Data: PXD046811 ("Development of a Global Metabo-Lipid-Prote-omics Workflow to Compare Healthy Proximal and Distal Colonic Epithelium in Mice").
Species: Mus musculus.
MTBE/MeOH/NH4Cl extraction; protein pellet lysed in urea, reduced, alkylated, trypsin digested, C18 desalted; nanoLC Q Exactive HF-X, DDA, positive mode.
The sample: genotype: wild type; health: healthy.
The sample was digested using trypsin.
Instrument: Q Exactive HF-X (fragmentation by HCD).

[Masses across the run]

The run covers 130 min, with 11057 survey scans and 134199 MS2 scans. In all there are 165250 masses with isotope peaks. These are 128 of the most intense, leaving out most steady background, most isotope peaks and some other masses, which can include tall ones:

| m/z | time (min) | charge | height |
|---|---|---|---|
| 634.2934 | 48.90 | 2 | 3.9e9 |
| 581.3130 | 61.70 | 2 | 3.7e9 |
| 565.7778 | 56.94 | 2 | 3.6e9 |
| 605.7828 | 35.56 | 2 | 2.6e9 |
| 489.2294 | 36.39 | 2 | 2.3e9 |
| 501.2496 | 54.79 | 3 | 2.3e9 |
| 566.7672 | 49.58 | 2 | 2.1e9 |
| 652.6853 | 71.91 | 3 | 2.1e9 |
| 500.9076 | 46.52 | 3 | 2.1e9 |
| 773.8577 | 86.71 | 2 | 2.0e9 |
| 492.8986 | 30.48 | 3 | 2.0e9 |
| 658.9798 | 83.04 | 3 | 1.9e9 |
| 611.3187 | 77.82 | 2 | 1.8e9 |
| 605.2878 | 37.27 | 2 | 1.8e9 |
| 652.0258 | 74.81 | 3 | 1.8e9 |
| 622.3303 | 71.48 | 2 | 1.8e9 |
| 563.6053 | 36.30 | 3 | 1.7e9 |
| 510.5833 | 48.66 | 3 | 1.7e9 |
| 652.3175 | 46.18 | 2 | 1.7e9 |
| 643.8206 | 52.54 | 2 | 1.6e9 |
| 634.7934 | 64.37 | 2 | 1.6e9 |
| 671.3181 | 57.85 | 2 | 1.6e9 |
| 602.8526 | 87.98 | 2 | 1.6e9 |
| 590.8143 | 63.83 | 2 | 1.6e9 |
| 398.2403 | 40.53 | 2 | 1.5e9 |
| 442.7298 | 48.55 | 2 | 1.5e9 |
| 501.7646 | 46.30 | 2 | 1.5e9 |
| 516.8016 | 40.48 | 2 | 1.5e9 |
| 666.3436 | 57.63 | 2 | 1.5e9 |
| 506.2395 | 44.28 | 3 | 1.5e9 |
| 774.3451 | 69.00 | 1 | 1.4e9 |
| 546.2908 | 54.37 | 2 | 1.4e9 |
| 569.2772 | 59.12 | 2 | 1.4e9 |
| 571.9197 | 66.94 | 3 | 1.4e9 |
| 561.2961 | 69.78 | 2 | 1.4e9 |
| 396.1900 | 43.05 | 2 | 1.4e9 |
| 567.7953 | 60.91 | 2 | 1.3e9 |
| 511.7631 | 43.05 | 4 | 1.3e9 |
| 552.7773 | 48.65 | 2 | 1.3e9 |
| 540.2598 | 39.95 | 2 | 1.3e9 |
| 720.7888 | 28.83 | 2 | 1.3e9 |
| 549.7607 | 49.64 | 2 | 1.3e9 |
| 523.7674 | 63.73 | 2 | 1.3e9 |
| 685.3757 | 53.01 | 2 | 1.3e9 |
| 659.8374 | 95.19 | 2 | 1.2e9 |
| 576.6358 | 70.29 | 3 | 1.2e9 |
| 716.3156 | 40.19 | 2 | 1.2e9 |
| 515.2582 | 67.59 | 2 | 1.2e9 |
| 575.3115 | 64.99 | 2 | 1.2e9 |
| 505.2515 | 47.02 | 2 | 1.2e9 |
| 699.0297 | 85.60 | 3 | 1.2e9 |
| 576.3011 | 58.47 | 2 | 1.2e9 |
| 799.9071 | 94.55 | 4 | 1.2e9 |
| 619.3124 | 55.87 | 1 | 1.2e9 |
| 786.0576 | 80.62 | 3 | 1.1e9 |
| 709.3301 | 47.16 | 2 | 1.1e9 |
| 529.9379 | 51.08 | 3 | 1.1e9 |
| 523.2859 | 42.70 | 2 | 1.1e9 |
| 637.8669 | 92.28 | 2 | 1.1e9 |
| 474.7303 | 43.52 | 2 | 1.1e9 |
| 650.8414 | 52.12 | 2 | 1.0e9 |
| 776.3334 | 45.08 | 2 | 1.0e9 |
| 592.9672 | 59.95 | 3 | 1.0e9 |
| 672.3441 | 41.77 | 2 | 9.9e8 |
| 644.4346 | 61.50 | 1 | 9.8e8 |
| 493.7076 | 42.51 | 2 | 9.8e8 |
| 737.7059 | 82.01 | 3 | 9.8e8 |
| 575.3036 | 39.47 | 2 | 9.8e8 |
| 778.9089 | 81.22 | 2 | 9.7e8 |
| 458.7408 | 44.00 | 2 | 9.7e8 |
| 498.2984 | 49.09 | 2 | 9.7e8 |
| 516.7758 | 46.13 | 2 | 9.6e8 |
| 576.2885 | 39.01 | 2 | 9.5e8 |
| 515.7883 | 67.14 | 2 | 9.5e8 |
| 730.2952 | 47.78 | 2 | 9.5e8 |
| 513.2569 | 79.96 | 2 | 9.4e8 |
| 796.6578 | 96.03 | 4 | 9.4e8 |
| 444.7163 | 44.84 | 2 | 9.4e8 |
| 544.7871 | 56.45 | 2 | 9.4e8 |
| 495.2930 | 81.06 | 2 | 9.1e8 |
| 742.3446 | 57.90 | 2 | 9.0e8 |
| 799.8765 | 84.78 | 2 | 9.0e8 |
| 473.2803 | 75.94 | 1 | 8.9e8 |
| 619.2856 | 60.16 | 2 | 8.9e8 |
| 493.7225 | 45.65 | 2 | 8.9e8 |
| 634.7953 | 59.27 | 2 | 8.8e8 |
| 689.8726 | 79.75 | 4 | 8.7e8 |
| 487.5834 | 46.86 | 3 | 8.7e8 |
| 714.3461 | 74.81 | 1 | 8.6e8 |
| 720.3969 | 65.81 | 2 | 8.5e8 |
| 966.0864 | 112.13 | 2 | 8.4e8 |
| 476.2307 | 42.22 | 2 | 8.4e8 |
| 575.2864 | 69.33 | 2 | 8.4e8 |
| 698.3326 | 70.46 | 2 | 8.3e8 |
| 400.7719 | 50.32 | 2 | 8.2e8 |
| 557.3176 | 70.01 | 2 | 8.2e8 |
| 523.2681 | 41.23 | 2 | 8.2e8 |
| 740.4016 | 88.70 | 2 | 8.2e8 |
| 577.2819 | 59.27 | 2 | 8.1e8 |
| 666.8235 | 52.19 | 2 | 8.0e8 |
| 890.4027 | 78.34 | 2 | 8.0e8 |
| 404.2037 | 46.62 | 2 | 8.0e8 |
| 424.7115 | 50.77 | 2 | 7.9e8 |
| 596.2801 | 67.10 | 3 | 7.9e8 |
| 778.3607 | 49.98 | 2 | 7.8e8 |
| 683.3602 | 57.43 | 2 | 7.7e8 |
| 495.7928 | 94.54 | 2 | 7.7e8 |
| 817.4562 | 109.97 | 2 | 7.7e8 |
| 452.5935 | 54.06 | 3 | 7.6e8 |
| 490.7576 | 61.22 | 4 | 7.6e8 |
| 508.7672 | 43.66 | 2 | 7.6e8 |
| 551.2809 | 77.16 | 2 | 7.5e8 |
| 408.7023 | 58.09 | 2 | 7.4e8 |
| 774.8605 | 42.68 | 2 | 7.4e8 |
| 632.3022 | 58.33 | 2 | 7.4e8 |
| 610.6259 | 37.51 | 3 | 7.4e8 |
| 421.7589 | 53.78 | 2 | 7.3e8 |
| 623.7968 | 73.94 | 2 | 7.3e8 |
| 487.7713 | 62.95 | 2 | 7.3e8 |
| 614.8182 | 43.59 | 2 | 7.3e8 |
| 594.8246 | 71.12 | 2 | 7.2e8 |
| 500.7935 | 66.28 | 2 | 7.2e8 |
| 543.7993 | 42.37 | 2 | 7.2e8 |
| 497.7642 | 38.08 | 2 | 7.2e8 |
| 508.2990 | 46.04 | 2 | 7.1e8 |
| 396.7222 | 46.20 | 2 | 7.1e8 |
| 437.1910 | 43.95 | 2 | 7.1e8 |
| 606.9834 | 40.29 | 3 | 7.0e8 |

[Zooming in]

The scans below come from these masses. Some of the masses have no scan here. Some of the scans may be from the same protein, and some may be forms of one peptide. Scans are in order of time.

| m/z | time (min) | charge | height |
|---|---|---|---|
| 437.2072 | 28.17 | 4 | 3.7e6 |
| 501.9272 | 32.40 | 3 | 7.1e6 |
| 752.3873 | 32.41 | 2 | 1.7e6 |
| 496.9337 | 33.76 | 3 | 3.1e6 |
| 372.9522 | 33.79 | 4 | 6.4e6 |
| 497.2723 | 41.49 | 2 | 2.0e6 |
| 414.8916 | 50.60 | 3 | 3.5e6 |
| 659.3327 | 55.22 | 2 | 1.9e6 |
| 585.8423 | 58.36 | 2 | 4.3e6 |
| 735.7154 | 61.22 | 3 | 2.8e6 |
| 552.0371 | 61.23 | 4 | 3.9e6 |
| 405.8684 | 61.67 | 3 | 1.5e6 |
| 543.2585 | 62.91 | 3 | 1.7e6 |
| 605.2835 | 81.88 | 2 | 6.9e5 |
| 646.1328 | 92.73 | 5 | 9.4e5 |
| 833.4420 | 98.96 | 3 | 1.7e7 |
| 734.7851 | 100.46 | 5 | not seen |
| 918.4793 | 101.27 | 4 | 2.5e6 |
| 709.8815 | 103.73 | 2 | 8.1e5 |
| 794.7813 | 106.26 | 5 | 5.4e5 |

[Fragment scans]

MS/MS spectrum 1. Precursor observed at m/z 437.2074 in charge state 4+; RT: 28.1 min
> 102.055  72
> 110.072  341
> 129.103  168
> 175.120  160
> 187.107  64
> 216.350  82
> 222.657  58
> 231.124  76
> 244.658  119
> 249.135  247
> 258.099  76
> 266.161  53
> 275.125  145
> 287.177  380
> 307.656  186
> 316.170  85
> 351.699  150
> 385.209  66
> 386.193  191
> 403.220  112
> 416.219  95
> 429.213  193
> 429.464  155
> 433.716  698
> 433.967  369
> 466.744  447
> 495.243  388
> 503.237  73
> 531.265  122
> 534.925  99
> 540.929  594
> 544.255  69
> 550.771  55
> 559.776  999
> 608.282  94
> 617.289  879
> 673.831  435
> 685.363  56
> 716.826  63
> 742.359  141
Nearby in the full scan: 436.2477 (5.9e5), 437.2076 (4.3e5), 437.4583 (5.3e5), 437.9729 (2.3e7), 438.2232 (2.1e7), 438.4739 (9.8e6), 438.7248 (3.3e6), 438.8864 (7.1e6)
What each peak is: no assignments
Peptide call: not identified

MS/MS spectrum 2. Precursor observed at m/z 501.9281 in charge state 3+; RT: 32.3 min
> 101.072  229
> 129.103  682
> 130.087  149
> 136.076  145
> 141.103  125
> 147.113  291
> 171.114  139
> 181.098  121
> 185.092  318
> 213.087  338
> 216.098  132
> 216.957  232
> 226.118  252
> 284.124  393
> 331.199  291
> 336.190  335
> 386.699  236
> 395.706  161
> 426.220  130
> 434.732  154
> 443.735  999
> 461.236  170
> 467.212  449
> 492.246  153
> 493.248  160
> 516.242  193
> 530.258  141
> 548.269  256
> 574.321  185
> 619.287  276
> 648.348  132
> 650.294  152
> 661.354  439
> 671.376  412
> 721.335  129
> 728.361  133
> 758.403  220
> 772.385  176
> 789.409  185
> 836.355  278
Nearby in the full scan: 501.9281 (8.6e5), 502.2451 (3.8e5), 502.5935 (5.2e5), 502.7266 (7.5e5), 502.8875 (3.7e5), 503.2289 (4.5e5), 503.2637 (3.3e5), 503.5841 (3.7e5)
What each peak is: 147.113 (y1); 574.321 (y5); 671.376 (y6); 336.190 (y6 2+); 758.403 (y7); 461.236 (b5); 548.269 (b6); 129.103 (y1-H2O); 130.087 (y1-NH3); 530.258 (b6-H2O); 728.361 (b8-H2O)
Peptide call: KSSTGSPTSPINAEK, probability 90%
Probable second peptide in the scan: APDATADMGR/2 at m/z 502.73, with 284.124 (b3); 650.294 (y6); 721.335 (y7); 836.355 (y8)

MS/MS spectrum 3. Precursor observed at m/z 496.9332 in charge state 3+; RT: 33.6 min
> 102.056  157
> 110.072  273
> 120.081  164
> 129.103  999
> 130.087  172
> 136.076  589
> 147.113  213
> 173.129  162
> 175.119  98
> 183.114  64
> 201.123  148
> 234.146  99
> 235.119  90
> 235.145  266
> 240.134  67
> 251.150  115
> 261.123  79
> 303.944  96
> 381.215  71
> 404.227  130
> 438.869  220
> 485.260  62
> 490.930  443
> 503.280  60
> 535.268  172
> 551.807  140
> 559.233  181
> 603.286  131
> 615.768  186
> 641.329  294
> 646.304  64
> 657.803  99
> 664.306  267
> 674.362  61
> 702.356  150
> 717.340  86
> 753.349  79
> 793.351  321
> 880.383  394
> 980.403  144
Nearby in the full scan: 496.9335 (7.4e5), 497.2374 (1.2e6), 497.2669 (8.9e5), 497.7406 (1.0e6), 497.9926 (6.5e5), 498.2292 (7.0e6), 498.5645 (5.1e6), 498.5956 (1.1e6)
What each peak is: 147.113 (y1); 234.146 (y2); 381.215 (y3); 641.329 (y5); 503.280 (y8 2+); 551.807 (y9 2+); 129.103 (y1-H2O); 130.087 (y1-NH3); 603.286 (b5-H2O); 702.356 (b6-H2O); 102.056 (a1); 490.930 (precursor-H2O 3+); 110.072 (imm H); 120.081 (imm F); 136.076 (imm Y)
Peptide call: EEKPHVKPYFSK, probability 99%

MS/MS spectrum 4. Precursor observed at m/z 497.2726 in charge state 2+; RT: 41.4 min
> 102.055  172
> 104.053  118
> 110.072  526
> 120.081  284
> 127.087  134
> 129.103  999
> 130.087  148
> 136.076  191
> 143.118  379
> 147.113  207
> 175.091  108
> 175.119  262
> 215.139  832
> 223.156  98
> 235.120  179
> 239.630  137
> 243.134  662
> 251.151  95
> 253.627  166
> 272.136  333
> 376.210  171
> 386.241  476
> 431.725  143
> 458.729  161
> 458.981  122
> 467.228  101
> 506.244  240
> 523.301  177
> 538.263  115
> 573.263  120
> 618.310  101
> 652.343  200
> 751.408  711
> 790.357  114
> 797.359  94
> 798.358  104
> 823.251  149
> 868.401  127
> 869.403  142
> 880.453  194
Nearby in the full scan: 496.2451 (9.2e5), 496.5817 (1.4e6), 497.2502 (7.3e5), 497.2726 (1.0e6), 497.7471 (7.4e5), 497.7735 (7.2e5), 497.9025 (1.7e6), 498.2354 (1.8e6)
What each peak is: 175.119 (y1); 751.408 (y6); 376.210 (y6 2+); 243.134 (b2); 235.120 (b4-NH3 2+); 102.055 (a1); 215.139 (a2); 120.081 (imm F)
Peptide call: ELKDVSFR, probability 25%
Probable second peptide in the scan: RDPHLAC[Carbamidomethyl]VAYER/3 at m/z 496.25, with 272.136 (b2); 467.228 (y3); 506.244 (b4); 538.263 (y4); 797.359 (y6); 868.401 (y7)

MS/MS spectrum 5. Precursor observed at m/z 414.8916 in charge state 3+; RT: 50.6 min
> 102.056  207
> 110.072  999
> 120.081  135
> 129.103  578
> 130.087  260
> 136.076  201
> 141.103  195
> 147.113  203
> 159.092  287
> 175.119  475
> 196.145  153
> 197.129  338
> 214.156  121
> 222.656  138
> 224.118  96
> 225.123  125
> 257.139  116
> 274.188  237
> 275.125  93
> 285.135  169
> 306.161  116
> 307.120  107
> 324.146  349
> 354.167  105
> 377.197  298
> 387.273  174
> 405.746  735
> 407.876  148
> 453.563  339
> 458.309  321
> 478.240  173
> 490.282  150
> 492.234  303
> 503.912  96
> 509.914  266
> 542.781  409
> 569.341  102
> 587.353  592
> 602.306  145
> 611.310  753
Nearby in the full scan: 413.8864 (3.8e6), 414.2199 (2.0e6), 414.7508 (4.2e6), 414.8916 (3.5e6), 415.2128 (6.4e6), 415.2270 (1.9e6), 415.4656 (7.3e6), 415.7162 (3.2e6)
What each peak is: 147.113 (y1); 285.135 (b2); 492.234 (b7 2+); 129.103 (y1-H2O); 130.087 (y1-NH3); 307.120 (b4-H2O 2+); 257.139 (a2); 110.072 (imm H); 120.081 (imm F); 159.092 (imm W)
Peptide call: HFWC[Carbamidomethyl]RPVIK, probability 90%

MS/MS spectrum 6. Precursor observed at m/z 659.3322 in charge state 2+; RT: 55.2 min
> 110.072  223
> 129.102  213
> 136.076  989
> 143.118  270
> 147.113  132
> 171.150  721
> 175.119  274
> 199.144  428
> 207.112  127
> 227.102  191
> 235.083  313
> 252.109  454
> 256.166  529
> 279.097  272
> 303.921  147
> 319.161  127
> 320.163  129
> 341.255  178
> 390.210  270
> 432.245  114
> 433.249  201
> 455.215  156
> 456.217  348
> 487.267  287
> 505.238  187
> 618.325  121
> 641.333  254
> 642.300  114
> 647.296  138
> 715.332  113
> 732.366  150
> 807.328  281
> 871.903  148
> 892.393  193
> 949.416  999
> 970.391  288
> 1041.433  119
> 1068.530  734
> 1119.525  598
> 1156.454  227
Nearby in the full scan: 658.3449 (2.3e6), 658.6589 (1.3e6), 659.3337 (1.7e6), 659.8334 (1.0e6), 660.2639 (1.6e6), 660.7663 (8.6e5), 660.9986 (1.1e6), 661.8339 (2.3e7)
What each peak is: 175.119 (y1); 390.210 (y3); 505.238 (y4); 618.325 (y5); 732.366 (y6); 892.393 (y7); 949.416 (y8); 1119.525 (y10); 199.144 (b2); 256.166 (b3); 715.332 (y6-NH3); 171.150 (a2)
Peptide call: VVGIGC[Carbamidomethyl]NLDSQR, probability 99%

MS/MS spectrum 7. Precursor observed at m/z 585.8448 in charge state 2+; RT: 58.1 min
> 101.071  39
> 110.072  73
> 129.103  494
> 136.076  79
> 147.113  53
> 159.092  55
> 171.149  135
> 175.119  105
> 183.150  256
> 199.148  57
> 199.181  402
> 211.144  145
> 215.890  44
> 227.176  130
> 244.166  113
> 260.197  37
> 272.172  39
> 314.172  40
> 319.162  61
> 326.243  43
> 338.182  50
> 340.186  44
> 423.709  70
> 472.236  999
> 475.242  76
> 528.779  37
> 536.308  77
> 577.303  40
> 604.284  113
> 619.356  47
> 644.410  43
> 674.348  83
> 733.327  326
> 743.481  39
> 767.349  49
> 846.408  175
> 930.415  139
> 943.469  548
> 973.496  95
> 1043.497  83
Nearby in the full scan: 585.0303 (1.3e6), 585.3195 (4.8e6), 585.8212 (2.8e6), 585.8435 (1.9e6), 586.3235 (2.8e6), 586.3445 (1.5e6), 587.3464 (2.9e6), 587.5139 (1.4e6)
What each peak is: 175.119 (y1); 644.410 (y5); 743.481 (y6); 101.071 (imm Q)
Peptide call: LDQAVLDLKR, probability 70%
Probable second peptide in the scan: VVDALGNAIDGK/2 at m/z 586.32, with 147.113 (y1); 314.172 (b3); 319.162 (y3); 674.348 (y7); 973.496 (y10)

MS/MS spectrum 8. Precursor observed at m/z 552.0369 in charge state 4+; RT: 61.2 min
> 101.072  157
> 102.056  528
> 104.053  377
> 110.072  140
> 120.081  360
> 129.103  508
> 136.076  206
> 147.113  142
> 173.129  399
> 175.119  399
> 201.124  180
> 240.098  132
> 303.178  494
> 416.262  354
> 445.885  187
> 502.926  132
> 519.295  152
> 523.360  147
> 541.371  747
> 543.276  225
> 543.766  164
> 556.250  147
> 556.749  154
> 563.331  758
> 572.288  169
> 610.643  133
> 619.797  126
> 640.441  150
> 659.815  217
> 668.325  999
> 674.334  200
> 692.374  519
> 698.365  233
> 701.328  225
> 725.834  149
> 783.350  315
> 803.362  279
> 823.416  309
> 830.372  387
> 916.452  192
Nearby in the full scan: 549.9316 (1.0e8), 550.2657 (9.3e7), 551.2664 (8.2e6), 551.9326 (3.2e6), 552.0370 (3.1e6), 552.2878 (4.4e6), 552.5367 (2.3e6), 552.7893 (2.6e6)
What each peak is: 175.119 (y1); 303.178 (y2); 803.362 (y6); 916.452 (y7); 619.797 (y10 2+); 668.325 (y11 2+); 445.885 (y11 3+); 725.834 (y12 2+); 783.350 (y13 2+); 541.371 (b5); 640.441 (b6); 659.815 (y11-NH3 2+); 523.360 (b5-H2O); 173.129 (int LS-CO); 201.124 (int LS); 101.072 (imm Q); 102.056 (imm E); 110.072 (imm H)
Peptide call: KVLSLVDDPANHIENQEQR, probability 99%

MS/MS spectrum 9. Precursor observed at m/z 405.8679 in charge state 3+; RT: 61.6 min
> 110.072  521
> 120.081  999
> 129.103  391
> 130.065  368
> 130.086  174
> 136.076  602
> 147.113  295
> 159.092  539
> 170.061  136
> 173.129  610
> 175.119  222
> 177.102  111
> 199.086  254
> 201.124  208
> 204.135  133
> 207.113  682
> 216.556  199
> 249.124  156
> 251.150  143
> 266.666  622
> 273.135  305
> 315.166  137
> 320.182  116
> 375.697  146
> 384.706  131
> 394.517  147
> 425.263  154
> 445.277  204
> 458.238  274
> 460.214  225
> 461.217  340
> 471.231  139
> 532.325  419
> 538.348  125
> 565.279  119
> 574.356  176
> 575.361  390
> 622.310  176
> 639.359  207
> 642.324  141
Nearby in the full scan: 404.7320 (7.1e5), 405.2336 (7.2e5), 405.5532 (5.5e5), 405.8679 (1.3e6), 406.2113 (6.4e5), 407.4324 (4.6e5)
What each peak is: 147.113 (y1); 204.135 (y2); 445.277 (y5); 639.359 (y7); 320.182 (y7 2+); 384.706 (y8 2+); 458.238 (y9 2+); 129.103 (y1-H2O); 130.086 (y1-NH3); 375.697 (y8-H2O 2+); 273.135 (a2); 110.072 (imm H); 120.081 (imm F); 159.092 (imm W)
Peptide call: NWFEGHGLAGK, probability 99%

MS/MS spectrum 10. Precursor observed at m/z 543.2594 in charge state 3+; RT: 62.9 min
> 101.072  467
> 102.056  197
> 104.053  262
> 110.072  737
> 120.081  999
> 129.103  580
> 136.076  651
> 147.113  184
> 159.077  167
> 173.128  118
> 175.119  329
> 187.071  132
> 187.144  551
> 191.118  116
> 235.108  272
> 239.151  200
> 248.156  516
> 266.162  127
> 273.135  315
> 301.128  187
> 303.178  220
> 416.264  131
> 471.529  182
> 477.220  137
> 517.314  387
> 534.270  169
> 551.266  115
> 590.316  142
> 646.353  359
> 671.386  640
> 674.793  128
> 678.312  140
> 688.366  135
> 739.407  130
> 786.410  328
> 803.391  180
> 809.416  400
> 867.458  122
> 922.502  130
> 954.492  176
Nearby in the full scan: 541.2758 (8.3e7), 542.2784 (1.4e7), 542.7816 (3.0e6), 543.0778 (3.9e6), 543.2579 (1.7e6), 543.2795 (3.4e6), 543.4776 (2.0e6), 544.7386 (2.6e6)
What each peak is: 147.113 (y1); 688.366 (y6); 803.391 (y7); 678.312 (b6); 129.103 (y1-H2O); 235.108 (a2); 102.056 (imm E); 120.081 (imm F)
Peptide call: DFKEGTFDANNLEK, probability 90%

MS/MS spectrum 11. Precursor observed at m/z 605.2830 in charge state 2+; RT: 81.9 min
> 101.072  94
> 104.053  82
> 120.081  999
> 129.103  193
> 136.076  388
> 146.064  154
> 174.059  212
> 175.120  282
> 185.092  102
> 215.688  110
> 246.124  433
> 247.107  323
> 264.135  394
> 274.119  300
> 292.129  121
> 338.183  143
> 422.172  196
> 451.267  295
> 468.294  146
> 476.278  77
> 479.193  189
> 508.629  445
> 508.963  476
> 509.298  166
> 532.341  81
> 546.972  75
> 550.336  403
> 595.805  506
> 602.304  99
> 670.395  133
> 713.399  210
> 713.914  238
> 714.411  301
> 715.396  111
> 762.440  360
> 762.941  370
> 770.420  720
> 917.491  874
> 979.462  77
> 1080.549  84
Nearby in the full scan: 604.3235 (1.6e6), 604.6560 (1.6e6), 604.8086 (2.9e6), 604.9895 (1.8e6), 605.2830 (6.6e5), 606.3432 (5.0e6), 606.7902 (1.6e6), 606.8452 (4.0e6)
What each peak is: 175.120 (y1); 979.462 (y8); 120.081 (imm F)
Peptide call: TEDGWIFGER, probability 60%

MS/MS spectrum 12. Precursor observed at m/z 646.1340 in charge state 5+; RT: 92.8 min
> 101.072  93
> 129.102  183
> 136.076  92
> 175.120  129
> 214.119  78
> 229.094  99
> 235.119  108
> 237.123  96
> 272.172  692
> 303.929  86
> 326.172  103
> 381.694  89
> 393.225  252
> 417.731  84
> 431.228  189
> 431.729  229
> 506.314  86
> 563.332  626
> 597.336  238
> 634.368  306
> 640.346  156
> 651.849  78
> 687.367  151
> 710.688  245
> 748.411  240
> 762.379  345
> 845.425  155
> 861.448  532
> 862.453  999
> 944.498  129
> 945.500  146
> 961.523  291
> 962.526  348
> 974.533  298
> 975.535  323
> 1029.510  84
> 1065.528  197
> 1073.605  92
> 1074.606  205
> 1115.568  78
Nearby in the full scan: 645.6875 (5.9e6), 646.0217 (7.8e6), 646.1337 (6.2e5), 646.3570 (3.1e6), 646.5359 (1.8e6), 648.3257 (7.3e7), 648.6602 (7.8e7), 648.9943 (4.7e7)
What each peak is: 175.120 (y1); 272.172 (y2); 597.336 (y5); 235.119 (b2); 1065.528 (b19 2+); 710.688 (b19 3+); 101.072 (imm Q); 136.076 (imm Y)
Peptide call: PHSPVHSEAEAVLRPLYMDVQATTPLDPR, probability 60%

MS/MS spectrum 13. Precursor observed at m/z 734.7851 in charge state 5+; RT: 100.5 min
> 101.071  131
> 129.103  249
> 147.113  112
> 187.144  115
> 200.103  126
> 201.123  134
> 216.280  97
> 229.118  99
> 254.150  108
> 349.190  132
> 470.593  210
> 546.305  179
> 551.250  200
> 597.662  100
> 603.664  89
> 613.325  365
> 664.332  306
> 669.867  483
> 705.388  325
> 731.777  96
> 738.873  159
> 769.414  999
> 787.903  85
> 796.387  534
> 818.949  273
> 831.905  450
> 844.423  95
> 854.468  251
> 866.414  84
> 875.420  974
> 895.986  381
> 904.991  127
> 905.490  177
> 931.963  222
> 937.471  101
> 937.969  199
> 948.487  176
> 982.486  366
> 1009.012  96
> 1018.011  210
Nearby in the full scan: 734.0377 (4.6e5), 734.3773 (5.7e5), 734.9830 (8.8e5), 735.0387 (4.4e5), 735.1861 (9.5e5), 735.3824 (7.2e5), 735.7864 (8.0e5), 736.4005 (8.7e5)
What each peak is: 147.113 (y1); 349.190 (y3); 551.250 (y5); 664.332 (y6); 948.487 (y9); 738.873 (y14 2+); 613.325 (b11 2+); 669.867 (b12 2+); 705.388 (b13 2+); 470.593 (b13 3+); 769.414 (b14 2+); 818.949 (b15 2+); 546.305 (b15 3+); 854.468 (b16 2+); 904.991 (b17 2+); 603.664 (b17 3+); 129.103 (y1-H2O); 866.414 (y17-NH3 2+); 895.986 (b17-H2O 2+); 200.103 (int AQ); 201.123 (int VT); 229.118 (int DI); 101.071 (imm Q); 905.490 (b17 2+ isotope)
Peptide call: KQSKPVTTPEEIAQVATISANGDKDIGNIISDAMK, probability 90%

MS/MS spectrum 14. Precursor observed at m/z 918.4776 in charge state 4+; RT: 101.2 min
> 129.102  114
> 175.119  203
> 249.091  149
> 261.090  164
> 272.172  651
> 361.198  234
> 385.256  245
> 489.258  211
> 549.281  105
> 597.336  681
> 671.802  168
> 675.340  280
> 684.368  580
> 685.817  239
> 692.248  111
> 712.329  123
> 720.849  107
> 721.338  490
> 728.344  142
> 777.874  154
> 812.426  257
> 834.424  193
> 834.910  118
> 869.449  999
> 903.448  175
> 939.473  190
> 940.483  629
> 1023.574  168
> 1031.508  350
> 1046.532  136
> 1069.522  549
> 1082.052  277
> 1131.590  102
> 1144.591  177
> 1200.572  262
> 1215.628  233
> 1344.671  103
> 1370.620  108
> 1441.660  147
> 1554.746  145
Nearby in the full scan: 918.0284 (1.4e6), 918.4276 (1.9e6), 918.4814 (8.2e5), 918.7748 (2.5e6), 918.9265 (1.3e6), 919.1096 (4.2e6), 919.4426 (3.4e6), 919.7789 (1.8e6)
What each peak is: 939.473 (y18 2+); 1046.532 (y20 2+); 1082.052 (y21 2+); 1131.590 (y22 2+); 549.281 (b10 2+); 129.102 (y1-H2O)
Peptide call: QSKPVTTPEEIAQVATISAN[Deamidated]GDKDIGNIISDAMKK, probability 40%; else QSKPVTTPEEIAQVATISANGDKDIGN[Deamidated]IISDAMKK, probability 10%
The doubt is over which residue is modified.

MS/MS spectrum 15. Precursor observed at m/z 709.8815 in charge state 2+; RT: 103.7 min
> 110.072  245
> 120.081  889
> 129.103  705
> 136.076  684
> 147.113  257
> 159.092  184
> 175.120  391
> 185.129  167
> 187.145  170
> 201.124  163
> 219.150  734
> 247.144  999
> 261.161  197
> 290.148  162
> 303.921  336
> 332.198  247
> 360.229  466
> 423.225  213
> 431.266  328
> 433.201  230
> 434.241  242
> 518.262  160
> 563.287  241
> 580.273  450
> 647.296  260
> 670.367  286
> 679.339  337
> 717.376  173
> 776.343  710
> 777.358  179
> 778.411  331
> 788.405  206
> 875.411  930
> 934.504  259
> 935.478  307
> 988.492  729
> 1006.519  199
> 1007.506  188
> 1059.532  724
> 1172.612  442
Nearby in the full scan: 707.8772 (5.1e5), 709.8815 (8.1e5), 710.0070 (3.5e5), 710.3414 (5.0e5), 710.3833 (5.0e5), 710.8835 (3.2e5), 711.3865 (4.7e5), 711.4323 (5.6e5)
What each peak is: 175.120 (y1); 290.148 (y2); 518.262 (y4); 647.296 (y5); 776.343 (y6); 875.411 (y7); 988.492 (y8); 1059.532 (y9); 1172.612 (y10); 247.144 (b2); 360.229 (b3); 431.266 (b4); 219.150 (a2); 185.129 (int LA); 261.161 (int FL); 332.198 (int FLA); 120.081 (imm F)
Peptide call: VFLALVEEVEDR, probability 99%

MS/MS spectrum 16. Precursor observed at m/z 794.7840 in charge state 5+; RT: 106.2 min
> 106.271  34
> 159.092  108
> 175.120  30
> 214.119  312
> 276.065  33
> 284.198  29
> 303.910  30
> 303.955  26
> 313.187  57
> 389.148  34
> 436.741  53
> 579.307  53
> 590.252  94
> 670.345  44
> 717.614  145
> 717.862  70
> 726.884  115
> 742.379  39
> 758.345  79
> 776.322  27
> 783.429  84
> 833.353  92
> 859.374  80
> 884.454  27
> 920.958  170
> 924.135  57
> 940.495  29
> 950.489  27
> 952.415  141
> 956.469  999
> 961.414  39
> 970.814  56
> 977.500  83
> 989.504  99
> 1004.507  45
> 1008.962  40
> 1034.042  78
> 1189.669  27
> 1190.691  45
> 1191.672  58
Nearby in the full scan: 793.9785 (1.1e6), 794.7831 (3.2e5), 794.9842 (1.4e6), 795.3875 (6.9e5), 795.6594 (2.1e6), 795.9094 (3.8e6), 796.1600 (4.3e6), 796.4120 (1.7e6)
What each peak is: 175.120 (y1); 590.252 (y5); 833.353 (y7); 961.414 (y8); 758.345 (y13 2+); 859.374 (y15 2+); 952.415 (y16 2+); 1008.962 (y17 2+); 670.345 (b12 2+); 726.884 (b13 2+); 783.429 (b14 2+); 920.958 (b16 2+); 977.500 (b17 2+); 1034.042 (b18 2+); 970.814 (b25 3+); 284.198 (int GLL); 389.148 (int LC[Carbamidomethyl]D); 159.092 (imm W)
Peptide call: RIMRPTDVPDTGLLC[Carbamidomethyl]DLLWSDPDKDVQGWGENDR, probability 90%

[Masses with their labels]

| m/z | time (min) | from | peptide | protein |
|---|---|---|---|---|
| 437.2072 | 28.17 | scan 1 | unassigned | - |
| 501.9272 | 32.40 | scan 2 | KSSTGSPTSPINAEK | Mylk |
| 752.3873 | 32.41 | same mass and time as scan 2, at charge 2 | KSSTGSPTSPINAEK | Mylk |
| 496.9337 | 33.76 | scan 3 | EEKPHVKPYFSK | Mylk |
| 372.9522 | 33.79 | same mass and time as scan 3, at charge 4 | EEKPHVKPYFSK | Mylk |
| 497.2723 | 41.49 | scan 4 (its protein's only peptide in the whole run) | ELKDVSFR (only a guess) | Xrcc4, if the peptide is right (rests on one peptide) |
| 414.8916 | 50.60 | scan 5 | HFWC[Carbamidomethyl]RPVIK | Mrpl37 |
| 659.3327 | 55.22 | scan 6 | VVGIGC[Carbamidomethyl]NLDSQR | Uevld |
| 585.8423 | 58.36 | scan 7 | LDQAVLDLKR (uncertain) | Unc45a, if the peptide is right |
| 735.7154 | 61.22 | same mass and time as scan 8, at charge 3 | KVLSLVDDPANHIENQEQR | Mrpl37 |
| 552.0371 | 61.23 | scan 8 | KVLSLVDDPANHIENQEQR | Mrpl37 |
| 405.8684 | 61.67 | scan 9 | NWFEGHGLAGK | Unc45a |
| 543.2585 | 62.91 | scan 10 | DFKEGTFDANNLEK | Mrpl41 |
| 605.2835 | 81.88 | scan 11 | TEDGWIFGER (uncertain) | Ngef, if the peptide is right |
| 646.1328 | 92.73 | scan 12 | PHSPVHSEAEAVLRPLYMDVQATTPLDPR (uncertain) | Nfs1, if the peptide is right |
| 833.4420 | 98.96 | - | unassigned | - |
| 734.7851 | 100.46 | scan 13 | KQSKPVTTPEEIAQVATISANGDKDIGNIISDAMK | Hspd1 |
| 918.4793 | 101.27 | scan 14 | QSKPVTTPEEIAQVATISAN[Deamidated]GDKDIGNIISDAMKK (only a guess) | Hspd1, if the peptide is right |
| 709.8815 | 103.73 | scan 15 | VFLALVEEVEDR | Unc45a |
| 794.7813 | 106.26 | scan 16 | RIMRPTDVPDTGLLC[Carbamidomethyl]DLLWSDPDKDVQGWGENDR | Ppp1cb |

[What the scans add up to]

- Scans 2 and 3: 2 peptides of Myosin light chain kinase, smooth muscle (Mylk, Q6PDN3). These scans cover residues 1793-1807 and 1824-1835 of its 1941 residues.
- Scans 5 and 8: 2 peptides of Large ribosomal subunit protein mL37 (Mrpl37, Q921S7). These scans cover residues 135-153 and 385-393 of its 423 residues.
- Scans 9 and 15: 2 peptides of Protein unc-45 homolog A (Unc45a, Q99KD5). These scans cover residues 401-411 and 670-681 of its 944 residues. Scan 7 may belong here too.